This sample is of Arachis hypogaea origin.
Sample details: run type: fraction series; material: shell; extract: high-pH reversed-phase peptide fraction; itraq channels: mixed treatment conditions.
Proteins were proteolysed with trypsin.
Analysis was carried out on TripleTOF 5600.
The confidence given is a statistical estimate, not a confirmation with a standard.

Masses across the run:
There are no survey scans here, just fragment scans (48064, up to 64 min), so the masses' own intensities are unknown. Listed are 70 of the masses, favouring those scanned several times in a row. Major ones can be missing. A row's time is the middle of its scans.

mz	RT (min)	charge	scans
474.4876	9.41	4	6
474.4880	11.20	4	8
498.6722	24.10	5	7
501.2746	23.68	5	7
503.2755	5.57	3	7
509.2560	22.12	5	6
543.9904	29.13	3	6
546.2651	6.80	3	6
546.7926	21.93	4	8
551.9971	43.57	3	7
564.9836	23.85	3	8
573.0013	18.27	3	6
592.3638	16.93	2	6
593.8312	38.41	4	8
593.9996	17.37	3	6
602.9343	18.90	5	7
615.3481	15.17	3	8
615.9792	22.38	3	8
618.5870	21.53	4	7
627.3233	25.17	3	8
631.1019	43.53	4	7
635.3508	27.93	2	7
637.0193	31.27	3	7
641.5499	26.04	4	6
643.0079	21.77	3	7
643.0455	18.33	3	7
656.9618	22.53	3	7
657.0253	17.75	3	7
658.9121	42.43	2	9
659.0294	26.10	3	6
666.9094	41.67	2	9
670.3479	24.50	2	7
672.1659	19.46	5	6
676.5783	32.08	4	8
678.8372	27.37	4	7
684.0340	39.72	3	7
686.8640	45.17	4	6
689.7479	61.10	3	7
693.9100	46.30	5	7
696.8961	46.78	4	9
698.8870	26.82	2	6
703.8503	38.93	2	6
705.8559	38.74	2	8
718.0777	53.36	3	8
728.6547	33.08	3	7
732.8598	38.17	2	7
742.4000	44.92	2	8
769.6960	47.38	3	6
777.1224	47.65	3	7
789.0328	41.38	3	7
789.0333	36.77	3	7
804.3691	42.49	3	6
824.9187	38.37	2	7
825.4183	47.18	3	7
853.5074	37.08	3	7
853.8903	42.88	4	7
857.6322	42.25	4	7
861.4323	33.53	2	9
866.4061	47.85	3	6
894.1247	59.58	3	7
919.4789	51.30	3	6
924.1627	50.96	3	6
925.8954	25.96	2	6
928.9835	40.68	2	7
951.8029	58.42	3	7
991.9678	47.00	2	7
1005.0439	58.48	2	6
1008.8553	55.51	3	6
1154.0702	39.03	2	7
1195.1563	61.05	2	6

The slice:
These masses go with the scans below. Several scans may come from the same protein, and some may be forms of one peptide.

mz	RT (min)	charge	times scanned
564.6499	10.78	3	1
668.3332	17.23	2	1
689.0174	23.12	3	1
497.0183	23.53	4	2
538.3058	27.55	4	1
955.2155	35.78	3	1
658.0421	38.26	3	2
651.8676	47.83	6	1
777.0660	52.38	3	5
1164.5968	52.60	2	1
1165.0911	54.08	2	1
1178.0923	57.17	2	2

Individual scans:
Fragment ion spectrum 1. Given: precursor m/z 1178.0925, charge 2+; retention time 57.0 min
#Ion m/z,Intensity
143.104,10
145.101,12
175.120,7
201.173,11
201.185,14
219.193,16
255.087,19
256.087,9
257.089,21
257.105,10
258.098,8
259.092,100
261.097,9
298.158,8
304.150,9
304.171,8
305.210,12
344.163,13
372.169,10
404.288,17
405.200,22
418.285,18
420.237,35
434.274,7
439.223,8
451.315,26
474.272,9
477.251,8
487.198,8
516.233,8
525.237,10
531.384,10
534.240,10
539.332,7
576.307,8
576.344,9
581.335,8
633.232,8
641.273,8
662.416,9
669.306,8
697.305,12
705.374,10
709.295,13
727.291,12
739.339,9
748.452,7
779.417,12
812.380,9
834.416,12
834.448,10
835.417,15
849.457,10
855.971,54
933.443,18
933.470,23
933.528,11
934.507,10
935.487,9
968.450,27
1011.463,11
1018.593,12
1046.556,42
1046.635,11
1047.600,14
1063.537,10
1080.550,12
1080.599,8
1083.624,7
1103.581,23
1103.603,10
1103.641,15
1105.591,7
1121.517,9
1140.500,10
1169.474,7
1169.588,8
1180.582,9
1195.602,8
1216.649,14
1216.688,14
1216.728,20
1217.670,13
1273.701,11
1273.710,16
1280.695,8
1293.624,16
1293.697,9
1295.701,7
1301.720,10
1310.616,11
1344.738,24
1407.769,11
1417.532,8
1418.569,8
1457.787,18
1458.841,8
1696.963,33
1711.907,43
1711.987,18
Proposed peptide: [iTRAQ8plex]-DREELPYLSNESSREAR
How sure: doubtful
Source protein: Transposase-associated domain-containing protein (Ahy_B09g096403, A0A444XKD1), if the peptide is right
Fragment annotation:
| m/z | ion |
|---|---|
| 420.237 | b1 |
| 1293.624 | y11-H2O |
| 834.416 | b4 |
| 305.210 | cleaved tag |
| 1407.769 | b9 |
| 705.374 | b3 |
| 576.344 | b2 |
| 1169.588 | prec-NH3^2 |
| 175.120 | y1 |

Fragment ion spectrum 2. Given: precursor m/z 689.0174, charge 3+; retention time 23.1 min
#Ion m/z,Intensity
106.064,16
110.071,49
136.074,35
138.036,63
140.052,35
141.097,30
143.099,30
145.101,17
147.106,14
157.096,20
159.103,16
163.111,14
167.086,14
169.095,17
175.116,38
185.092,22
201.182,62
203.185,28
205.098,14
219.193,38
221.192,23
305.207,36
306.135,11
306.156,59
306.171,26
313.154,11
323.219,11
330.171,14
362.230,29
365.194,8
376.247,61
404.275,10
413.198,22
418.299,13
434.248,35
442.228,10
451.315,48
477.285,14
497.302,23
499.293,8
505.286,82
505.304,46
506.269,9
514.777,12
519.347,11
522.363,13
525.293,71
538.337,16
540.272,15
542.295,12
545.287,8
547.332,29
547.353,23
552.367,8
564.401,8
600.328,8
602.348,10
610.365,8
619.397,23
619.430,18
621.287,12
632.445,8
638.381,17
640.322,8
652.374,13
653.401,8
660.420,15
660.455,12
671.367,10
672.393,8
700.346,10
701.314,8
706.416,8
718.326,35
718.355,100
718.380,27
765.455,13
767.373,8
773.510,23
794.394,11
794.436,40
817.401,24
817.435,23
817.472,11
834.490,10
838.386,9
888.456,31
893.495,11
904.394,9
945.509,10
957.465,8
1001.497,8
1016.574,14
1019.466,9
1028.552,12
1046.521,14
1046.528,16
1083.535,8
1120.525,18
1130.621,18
Proposed peptide: [iTRAQ8plex]-AEPSQQTMAVPSLDMR
How sure: confident
Source protein: RanBD1 domain-containing protein (Ahy_B05g079169, A0A444Z939)
Fragment annotation:
| m/z | ion |
|---|---|
| 718.355 | y6 |
| 505.286 | b2 |
| 376.247 | b1 |
| 306.156 | y2 |
| 175.116 | y1 |
| 888.456 | y8 |
| 817.435 | b5 |
| 413.198 | internal PSLD |
| 1120.525 | y10 |
| 1046.528 | b7 |
| 477.285 | a2 |
| 1028.552 | b7-H2O |
| 621.287 | y5 |
| 945.509 | b6 |
| 671.367 | b4-H2O |
| 602.348 | b3 |
| 700.346 | y6-H2O |
| 701.314 | y6-NH3 |
| 1001.497 | y9-H2O |

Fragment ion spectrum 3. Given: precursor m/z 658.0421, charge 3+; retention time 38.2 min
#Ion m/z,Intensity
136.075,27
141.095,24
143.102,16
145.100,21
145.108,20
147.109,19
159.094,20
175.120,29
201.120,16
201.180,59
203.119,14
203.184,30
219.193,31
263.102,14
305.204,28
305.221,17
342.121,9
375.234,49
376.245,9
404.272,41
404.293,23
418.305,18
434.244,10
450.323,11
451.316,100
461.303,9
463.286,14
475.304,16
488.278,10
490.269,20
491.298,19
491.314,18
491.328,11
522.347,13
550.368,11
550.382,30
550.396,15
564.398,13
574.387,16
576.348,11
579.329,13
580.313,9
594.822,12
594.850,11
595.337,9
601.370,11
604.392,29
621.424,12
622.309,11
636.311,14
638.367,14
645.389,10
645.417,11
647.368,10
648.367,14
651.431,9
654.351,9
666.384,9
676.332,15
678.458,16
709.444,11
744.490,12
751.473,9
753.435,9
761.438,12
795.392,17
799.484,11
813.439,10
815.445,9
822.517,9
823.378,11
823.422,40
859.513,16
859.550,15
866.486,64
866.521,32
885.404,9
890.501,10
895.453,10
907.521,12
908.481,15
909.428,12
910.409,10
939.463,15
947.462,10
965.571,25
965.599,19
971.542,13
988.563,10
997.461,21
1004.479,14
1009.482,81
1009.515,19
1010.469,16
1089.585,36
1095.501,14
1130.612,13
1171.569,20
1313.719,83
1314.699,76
Proposed peptide: [iTRAQ8plex]-VSLFDVVDDGAVK[iTRAQ8plex]
How sure: confident
Source protein: RNA helicase (Ahy_B07g086463, A0A444YA51)
Fragment annotation:
| m/z | ion |
|---|---|
| 451.316 | y1 |
| 866.486 | b5 |
| 550.382 | y2 |
| 604.392 | b3 |
| 965.571 | b6 |
| 491.314 | b2 |
| 678.458 | y4 |
| 908.481 | y6 |
| 621.424 | y3 |
| 890.501 | y6-H2O |
| 751.473 | b4 |
Probable second peptide in the scan: [iTRAQ8plex]-IGVAVDLSDESAYAVR (3+, m/z 657.02): y1 175.120, b3 574.387, b4 645.417, b5 744.490, y7 795.392, b6 859.513, y9 997.461

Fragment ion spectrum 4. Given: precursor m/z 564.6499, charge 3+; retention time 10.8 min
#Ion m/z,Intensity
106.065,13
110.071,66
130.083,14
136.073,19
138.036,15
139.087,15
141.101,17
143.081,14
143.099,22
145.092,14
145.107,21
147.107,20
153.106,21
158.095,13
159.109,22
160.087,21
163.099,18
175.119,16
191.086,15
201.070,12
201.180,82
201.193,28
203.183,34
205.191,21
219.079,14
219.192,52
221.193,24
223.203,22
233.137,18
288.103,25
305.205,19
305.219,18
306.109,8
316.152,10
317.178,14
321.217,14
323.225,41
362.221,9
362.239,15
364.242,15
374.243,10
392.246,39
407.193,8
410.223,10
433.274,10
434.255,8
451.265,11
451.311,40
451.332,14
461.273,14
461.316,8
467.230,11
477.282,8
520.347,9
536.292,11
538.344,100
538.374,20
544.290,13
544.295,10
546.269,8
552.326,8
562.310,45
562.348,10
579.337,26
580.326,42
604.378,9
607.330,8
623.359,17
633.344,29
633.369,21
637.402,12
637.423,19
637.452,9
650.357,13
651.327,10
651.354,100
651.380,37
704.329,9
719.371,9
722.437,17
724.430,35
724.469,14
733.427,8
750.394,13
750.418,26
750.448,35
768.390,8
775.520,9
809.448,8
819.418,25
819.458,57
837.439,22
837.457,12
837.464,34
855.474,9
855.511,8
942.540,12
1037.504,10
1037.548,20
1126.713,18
Proposed peptide: [iTRAQ8plex]-SSTAVSMSVSK[iTRAQ8plex]
How sure: confident
Source protein: BAH domain-containing protein (Ahy_B05g075955, A0A444Z2D4)
Fragment annotation:
| m/z | ion |
|---|---|
| 538.344 | y2 |
| 651.354 | b4 |
| 819.458 | b6-H2O |
| 562.310 | b3-H2O |
| 580.326 | b3 |
| 451.311 | y1 |
| 392.246 | b1 |
| 837.464 | b6 |
| 633.344 | b4-H2O |
| 750.418 | b5 |
| 637.423 | y3 |
| 623.359 | a4 |
| 722.437 | a5 |
| 461.273 | b2-H2O |
| 942.540 | y6 |
| 1037.504 | b8-H2O |
| 520.347 | y2-H2O |
| 552.326 | a3 |
| 607.330 | y9^2 |
| 306.109 | internal SMS |

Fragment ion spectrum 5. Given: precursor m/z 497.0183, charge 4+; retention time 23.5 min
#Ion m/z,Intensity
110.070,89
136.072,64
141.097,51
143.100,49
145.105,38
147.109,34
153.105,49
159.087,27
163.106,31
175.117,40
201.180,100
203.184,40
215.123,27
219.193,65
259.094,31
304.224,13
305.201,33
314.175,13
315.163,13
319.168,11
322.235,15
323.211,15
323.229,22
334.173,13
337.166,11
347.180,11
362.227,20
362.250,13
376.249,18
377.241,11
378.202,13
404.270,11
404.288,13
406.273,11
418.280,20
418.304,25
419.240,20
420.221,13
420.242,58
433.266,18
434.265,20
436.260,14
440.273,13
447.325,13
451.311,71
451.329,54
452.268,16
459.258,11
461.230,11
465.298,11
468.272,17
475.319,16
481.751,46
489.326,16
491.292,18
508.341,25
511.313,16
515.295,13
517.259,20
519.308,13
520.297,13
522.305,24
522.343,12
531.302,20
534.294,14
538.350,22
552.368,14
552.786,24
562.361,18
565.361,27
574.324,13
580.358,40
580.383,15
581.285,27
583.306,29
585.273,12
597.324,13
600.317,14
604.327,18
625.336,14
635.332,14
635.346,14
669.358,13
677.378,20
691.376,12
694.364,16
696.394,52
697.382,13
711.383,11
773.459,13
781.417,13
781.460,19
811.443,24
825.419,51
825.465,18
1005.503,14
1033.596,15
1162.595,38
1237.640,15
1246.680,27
Proposed peptide: [iTRAQ8plex]-DYLEHAAGIMEK[iTRAQ8plex]
How sure: confident
Source protein: RanBD1 domain-containing protein (Ahy_B05g079169, A0A444Z939)
Fragment annotation:
| m/z | ion |
|---|---|
| 110.070 | imm. H |
| 451.311 | y1 |
| 420.242 | b1 |
| 696.394 | b3 |
| 825.419 | b4 |
| 481.751 | b5^2 |
| 580.358 | y2 |
| 583.306 | b2 |
| 581.285 | b8^2 |
| 552.786 | b7^2 |
| 517.259 | b6^2 |
| 562.361 | y2-H2O |
| 694.364 | y3-NH3 |

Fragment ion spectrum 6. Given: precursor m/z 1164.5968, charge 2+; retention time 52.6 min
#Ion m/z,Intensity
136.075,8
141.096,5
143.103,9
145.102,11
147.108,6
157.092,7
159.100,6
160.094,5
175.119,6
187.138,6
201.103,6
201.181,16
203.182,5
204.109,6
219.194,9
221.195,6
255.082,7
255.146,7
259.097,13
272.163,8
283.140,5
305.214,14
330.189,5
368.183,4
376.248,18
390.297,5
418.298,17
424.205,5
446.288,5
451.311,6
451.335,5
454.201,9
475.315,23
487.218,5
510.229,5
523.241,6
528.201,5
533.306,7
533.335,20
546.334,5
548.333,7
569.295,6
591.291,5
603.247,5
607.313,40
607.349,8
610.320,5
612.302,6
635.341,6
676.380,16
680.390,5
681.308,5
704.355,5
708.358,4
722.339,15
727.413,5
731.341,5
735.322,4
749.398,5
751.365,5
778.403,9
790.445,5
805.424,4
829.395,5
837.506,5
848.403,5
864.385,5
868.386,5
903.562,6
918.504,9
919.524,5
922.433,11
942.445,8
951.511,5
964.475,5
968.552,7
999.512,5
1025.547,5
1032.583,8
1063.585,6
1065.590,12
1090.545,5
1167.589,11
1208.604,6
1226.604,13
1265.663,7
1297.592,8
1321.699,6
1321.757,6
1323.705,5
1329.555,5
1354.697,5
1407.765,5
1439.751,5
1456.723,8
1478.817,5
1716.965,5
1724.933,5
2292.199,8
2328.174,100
Proposed peptide: [iTRAQ8plex]-LDGSILEEFVAENYTAPR
How sure: fairly confident
Source protein: Complex III subunit II (Ahy_B09g095018, A0A444XCR7)
Fragment annotation:
| m/z | ion |
|---|---|
| 607.313 | y5 |
| 418.298 | b1 |
| 305.214 | cleaved tag |
| 1167.589 | y10 |
| 136.075 | imm. Y |
| 1032.583 | b7 |
| 255.146 | y2-NH3 |
| 903.562 | b6 |
| 175.119 | y1 |
| 390.297 | a1 |
| 1407.765 | b10 |
| 1478.817 | b11 |

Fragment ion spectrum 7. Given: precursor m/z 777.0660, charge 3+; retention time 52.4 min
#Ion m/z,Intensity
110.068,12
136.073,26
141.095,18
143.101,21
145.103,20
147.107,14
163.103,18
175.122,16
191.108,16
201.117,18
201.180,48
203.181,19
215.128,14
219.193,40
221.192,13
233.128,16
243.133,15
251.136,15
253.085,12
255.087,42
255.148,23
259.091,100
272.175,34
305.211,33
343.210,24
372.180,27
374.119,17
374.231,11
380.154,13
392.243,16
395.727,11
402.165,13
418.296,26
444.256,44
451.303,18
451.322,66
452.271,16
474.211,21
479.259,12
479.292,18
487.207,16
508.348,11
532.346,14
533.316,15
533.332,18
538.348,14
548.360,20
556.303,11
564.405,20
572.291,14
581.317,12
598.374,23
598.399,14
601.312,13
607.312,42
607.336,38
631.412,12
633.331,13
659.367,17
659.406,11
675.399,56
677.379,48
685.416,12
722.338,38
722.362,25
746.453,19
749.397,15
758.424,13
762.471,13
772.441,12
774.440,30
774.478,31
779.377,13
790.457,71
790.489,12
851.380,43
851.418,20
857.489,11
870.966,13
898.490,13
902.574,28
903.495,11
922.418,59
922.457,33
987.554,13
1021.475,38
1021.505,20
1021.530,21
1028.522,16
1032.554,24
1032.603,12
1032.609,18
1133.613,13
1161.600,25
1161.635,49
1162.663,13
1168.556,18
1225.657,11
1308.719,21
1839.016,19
Relative to scan 6, the neutral mass is about 1.00 Da heavier. Recurring here: that scan's b1, b7, y1 and y5.
Proposed peptide: [iTRAQ8plex]-LDGSILEEFVAEN[Deamidated]YTAPR
How sure: confident
Source protein: Complex III subunit II (Ahy_B09g095018, A0A444XCR7)
Fragment annotation:
| m/z | ion |
|---|---|
| 790.457 | b5 |
| 922.418 | y8 |
| 1161.635 | b8 |
| 677.379 | b4 |
| 444.256 | y4 |
| 851.380 | y7 |
| 607.312 | y5 |
| 722.338 | y6 |
| 272.175 | y2 |
| 305.211 | cleaved tag |
| 136.073 | imm. Y |
| 418.296 | b1 |
| 343.210 | y3 |
| 255.148 | y2-NH3 |
| 1308.719 | b9 |
| 1021.505 | y9 |
| 1168.556 | y10 |
| 659.367 | b4-H2O |
| 175.122 | y1 |
| 533.316 | b2 |
| 772.441 | b5-H2O |
| 1032.603 | b7 |

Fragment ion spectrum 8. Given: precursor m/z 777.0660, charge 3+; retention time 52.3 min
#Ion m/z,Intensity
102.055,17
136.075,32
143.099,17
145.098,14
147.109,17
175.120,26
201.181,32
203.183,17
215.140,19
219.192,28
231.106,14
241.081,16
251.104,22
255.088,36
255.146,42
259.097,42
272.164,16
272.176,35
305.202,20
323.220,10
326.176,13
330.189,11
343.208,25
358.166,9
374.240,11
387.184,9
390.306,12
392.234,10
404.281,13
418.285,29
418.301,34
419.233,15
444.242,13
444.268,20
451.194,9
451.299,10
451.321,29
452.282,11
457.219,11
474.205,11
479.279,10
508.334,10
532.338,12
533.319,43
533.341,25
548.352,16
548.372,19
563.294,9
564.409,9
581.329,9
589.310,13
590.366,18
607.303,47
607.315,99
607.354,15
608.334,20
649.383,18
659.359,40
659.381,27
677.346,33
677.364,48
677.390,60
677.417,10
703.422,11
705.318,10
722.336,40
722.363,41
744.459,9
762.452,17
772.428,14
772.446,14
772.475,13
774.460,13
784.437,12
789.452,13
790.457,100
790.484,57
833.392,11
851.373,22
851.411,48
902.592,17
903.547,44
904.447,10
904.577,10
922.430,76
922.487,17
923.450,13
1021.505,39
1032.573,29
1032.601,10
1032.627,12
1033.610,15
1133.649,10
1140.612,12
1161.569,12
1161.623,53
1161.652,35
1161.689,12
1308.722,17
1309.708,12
Same precursor as scan 7 and at about the same time. Shared peaks include that scan's y1, y2, y3, y5, y6, y7, y8 and y9.
Proposed peptide: [iTRAQ8plex]-LDGSILEEFVAEN[Deamidated]YTAPR
How sure: confident
Source protein: Complex III subunit II (Ahy_B09g095018, A0A444XCR7)
Fragment annotation:
| m/z | ion |
|---|---|
| 790.457 | b5 |
| 607.315 | y5 |
| 922.430 | y8 |
| 677.390 | b4 |
| 1161.623 | b8 |
| 903.547 | b6 |
| 533.319 | b2 |
| 255.146 | y2-NH3 |
| 659.359 | b4-H2O |
| 722.336 | y6 |
| 1021.505 | y9 |
| 272.176 | y2 |
| 418.301 | b1 |
| 136.075 | imm. Y |
| 175.120 | y1 |
| 343.208 | y3 |
| 851.373 | y7 |
| 649.383 | a4 |
| 102.055 | imm. E |
| 1308.722 | b9 |
| 772.446 | b5-H2O |
| 589.310 | y5-H2O |
| 326.176 | y3-NH3 |
| 390.306 | a1 |
| 833.392 | y7-H2O |
| 1032.601 | b7 |
| 705.318 | y6-NH3 |

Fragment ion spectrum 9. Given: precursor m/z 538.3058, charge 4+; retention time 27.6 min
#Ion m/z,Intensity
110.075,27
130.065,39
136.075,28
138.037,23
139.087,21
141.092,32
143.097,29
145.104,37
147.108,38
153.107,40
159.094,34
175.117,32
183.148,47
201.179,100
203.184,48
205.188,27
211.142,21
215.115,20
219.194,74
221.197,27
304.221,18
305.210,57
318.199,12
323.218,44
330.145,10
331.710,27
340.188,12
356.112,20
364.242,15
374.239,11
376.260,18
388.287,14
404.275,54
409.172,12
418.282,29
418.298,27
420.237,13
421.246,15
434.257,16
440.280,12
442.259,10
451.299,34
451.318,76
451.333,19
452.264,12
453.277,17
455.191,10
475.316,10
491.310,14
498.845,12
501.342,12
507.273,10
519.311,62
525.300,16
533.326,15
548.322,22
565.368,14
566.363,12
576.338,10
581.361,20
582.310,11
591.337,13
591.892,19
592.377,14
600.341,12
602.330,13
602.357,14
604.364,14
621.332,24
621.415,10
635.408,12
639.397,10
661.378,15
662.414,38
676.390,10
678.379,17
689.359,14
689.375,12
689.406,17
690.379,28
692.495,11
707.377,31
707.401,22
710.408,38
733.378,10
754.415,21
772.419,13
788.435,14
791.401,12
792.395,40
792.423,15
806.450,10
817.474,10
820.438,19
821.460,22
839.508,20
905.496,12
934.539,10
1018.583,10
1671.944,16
Proposed peptide: DK[iTRAQ8plex]EDILQWGVPNK[iTRAQ8plex]
How sure: fairly confident
Source protein: Pyruvate kinase (Ahy_A05g023588, A0A445D3V5)
Fragment annotation:
| m/z | ion |
|---|---|
| 451.318 | y1 |
| 792.395 | b4 |
| 662.414 | y3 |
| 159.094 | imm. W |
| 331.710 | y3^2 |
| 565.368 | y2 |
| 905.496 | b5 |
| 1018.583 | b6 |

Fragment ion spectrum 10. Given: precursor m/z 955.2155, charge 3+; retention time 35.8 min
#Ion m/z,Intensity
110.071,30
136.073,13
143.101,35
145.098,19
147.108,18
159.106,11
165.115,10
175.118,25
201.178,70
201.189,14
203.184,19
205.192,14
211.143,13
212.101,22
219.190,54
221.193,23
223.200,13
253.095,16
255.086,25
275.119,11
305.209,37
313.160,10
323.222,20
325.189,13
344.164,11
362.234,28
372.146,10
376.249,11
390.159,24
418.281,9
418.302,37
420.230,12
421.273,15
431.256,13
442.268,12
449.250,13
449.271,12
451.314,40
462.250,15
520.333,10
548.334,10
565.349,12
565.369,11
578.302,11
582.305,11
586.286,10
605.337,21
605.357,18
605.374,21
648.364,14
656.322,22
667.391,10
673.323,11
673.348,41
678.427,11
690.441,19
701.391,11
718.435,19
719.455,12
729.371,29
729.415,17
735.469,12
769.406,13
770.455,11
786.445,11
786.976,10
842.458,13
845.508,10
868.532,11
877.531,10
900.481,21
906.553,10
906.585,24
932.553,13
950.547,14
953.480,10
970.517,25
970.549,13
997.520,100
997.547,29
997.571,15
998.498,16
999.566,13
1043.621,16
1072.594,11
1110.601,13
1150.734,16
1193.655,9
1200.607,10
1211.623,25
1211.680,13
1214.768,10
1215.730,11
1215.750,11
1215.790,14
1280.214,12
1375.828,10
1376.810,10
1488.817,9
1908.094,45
Proposed peptide: [iTRAQ8plex]-GSVGIK[iTRAQ8plex]PEYLTIPNIPNTWR
How sure: confident
Source protein: NADP-dependent oxidoreductase domain-containing protein (Ahy_A02g007102, A0A445EBL3)
Fragment annotation:
| m/z | ion |
|---|---|
| 997.520 | y8 |
| 673.348 | y5 |
| 362.234 | b1 |
| 175.118 | y1 |
| 656.322 | y5-NH3 |
| 900.481 | y7 |
| 718.435 | b5 |
| 690.441 | a5 |
| 605.357 | b4 |
| 1150.734 | b6 |
| 421.273 | a2 |
| 462.250 | y3 |
| 769.406 | y6-NH3 |
| 431.256 | b2-H2O |
| 325.189 | internal IPN |
| 1110.601 | y9 |
| 449.271 | b2 |
| 770.455 | b9^2 |
| 520.333 | a3 |
| 877.531 | b11^2 |
| 1376.810 | b8 |
| 548.334 | b3 |
| 1193.655 | y10-H2O |

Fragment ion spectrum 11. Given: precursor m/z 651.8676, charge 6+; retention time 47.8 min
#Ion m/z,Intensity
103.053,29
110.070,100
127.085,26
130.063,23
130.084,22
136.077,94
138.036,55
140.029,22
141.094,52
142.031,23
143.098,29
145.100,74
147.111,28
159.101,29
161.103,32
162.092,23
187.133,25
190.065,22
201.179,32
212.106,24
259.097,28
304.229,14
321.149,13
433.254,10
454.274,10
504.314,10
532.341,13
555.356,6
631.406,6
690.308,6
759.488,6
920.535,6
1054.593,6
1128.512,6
Proposed peptide: none found

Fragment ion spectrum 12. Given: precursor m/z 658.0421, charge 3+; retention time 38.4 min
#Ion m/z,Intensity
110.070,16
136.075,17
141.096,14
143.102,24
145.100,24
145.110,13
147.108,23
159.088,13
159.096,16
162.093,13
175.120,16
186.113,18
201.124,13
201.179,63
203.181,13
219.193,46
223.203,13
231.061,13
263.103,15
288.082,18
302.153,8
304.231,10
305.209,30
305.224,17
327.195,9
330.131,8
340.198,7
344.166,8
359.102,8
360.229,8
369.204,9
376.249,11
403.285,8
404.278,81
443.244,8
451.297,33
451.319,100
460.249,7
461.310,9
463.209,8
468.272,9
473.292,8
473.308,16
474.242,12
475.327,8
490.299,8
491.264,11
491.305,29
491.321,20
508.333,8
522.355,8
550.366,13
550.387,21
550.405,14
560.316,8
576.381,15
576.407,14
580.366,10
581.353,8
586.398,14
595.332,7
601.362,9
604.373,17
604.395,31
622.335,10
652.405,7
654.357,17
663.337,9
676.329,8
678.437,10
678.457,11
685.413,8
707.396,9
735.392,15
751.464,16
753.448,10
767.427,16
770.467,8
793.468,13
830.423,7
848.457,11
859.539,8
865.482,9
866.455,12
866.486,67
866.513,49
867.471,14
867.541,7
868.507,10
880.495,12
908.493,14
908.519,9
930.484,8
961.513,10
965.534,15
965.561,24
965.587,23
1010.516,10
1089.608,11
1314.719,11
The same precursor as scan 3 and at about the same time. Shared peaks include that scan's b2, b3, b4, b5, b6, y1, y2 and y6.
Proposed peptide: [iTRAQ8plex]-VSLFDVVDDGAVK[iTRAQ8plex]
How sure: confident
Source protein: RNA helicase (Ahy_B07g086463, A0A444YA51)
Fragment annotation:
| m/z | ion |
|---|---|
| 451.319 | y1 |
| 404.278 | b1 |
| 866.486 | b5 |
| 604.395 | b3 |
| 965.561 | b6 |
| 550.387 | y2 |
| 491.321 | b2 |
| 288.082 | internal DDG |
| 473.308 | b2-H2O |
| 751.464 | b4 |
| 908.493 | y6 |
| 576.407 | a3 |
| 586.398 | b3-H2O |
| 793.468 | y5 |
| 1089.608 | y8-NH3 |
| 678.437 | y4 |
| 330.131 | internal VDD |

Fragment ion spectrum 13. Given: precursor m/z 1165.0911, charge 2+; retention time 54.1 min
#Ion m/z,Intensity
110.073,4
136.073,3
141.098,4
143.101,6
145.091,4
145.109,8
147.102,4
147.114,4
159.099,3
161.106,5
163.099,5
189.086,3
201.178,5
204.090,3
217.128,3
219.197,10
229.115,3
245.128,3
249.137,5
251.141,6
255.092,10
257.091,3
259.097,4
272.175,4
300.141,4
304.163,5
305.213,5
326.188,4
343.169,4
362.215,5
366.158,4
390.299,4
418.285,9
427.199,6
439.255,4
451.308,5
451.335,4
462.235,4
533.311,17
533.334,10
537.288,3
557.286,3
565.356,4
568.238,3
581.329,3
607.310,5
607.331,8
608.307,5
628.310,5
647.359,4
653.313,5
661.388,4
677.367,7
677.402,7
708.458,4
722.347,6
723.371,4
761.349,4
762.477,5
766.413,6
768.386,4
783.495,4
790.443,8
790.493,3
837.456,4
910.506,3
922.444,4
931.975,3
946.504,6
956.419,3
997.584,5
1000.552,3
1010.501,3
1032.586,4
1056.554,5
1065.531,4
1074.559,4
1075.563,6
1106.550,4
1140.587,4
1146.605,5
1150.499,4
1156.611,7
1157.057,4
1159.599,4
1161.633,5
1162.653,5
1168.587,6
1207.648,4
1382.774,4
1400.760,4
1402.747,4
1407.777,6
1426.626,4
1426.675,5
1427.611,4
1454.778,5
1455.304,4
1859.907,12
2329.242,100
Proposed peptide: [iTRAQ8plex]-LDGSILEEFVAEN[Deamidated]YTAPR
How sure: tentative
Source protein: Complex III subunit II (Ahy_B09g095018, A0A444XCR7), if the peptide is right
Fragment annotation:
| m/z | ion |
|---|---|
| 533.334 | b2 |
| 677.367 | b4 |
| 1407.777 | b10 |
| 722.347 | y6 |
| 607.310 | y5 |
| 305.213 | cleaved tag |
| 1161.633 | b8 |
| 326.188 | y3-NH3 |
| 1426.626 | y12 |
| 922.444 | y8 |
| 1032.586 | b7 |
| 272.175 | y2 |
| 390.299 | a1 |
| 136.073 | imm. Y |

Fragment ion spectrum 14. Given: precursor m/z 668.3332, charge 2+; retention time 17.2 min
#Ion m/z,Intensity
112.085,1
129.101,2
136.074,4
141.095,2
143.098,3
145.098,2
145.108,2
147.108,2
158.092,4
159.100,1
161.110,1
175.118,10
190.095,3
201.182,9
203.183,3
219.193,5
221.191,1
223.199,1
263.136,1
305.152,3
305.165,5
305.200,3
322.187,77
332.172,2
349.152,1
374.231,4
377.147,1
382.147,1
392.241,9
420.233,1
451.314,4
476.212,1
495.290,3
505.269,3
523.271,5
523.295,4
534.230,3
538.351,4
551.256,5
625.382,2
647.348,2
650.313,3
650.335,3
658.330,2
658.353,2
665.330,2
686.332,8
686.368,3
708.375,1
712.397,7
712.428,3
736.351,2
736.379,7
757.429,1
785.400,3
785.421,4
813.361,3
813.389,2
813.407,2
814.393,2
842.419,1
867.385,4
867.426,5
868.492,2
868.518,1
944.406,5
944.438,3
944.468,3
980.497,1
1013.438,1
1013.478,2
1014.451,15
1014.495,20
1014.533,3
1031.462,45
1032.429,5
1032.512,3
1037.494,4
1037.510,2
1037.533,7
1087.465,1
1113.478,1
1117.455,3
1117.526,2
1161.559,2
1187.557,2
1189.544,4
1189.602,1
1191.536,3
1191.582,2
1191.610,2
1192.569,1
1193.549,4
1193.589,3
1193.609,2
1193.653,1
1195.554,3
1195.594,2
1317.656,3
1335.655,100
Proposed peptide: [iTRAQ8plex]-SMYVGGDFR
How sure: confident
Source protein: a variant or close relative of Complex III subunit II (Ahy_B09g095018, A0A444XCR7)
Fragment annotation:
| m/z | ion |
|---|---|
| 322.187 | y2 |
| 1014.495 | b7 |
| 175.118 | y1 |
| 392.241 | b1 |
| 551.256 | y5 |
| 305.165 | y2-NH3 |
| 523.295 | b2 |
| 136.074 | imm. Y |
| 785.421 | b4 |
| 158.092 | y1-NH3 |
| 505.269 | b2-H2O |
| 495.290 | a2 |
| 534.230 | y5-NH3 |
| 650.335 | y6 |
| 944.438 | y8 |
| 1161.559 | b8 |
| 658.353 | a3 |
| 813.389 | y7 |
| 757.429 | a4 |
| 377.147 | internal GGDF |

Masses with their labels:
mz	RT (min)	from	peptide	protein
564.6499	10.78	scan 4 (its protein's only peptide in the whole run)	[iTRAQ8plex]-SSTAVSMSVSK[iTRAQ8plex]	BAH domain-containing protein (A0A444Z2D4) (rests on one peptide)
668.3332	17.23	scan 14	[iTRAQ8plex]-SMYVGGDFR	a variant or close relative of Complex III subunit II (A0A444XCR7)
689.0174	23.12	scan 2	[iTRAQ8plex]-AEPSQQTMAVPSLDMR	RanBD1 domain-containing protein (A0A444Z939)
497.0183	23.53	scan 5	[iTRAQ8plex]-DYLEHAAGIMEK[iTRAQ8plex]	RanBD1 domain-containing protein (A0A444Z939)
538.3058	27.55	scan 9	DK[iTRAQ8plex]EDILQWGVPNK[iTRAQ8plex]	Pyruvate kinase (A0A445D3V5)
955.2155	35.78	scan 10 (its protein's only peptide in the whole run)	[iTRAQ8plex]-GSVGIK[iTRAQ8plex]PEYLTIPNIPNTWR	NADP-dependent oxidoreductase domain-containing protein (A0A445EBL3) (rests on one peptide)
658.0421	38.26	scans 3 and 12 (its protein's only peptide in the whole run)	[iTRAQ8plex]-VSLFDVVDDGAVK[iTRAQ8plex]	RNA helicase (A0A444YA51) (rests on one peptide)
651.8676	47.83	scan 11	unknown	-
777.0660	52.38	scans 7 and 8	[iTRAQ8plex]-LDGSILEEFVAEN[Deamidated]YTAPR	Complex III subunit II (A0A444XCR7)
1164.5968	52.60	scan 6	[iTRAQ8plex]-LDGSILEEFVAENYTAPR	Complex III subunit II (A0A444XCR7)
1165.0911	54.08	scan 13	[iTRAQ8plex]-LDGSILEEFVAEN[Deamidated]YTAPR (only a guess)	Complex III subunit II (A0A444XCR7), if the peptide is right
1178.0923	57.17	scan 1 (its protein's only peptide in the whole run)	[iTRAQ8plex]-DREELPYLSNESSREAR (only a guess)	Transposase-associated domain-containing protein (A0A444XKD1), if the peptide is right (rests on one peptide)

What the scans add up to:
- Scans 2 and 5: 2 peptides of RanBD1 domain-containing protein (Ahy_B05g079169, A0A444Z939). These scans cover residues 97-112 and 150-161 of its 461 residues.
- Scans 6, 7, 8 and 14: 2 peptides of Complex III subunit II (Ahy_B09g095018, A0A444XCR7) or of its close relatives. Scan 13 may belong here too.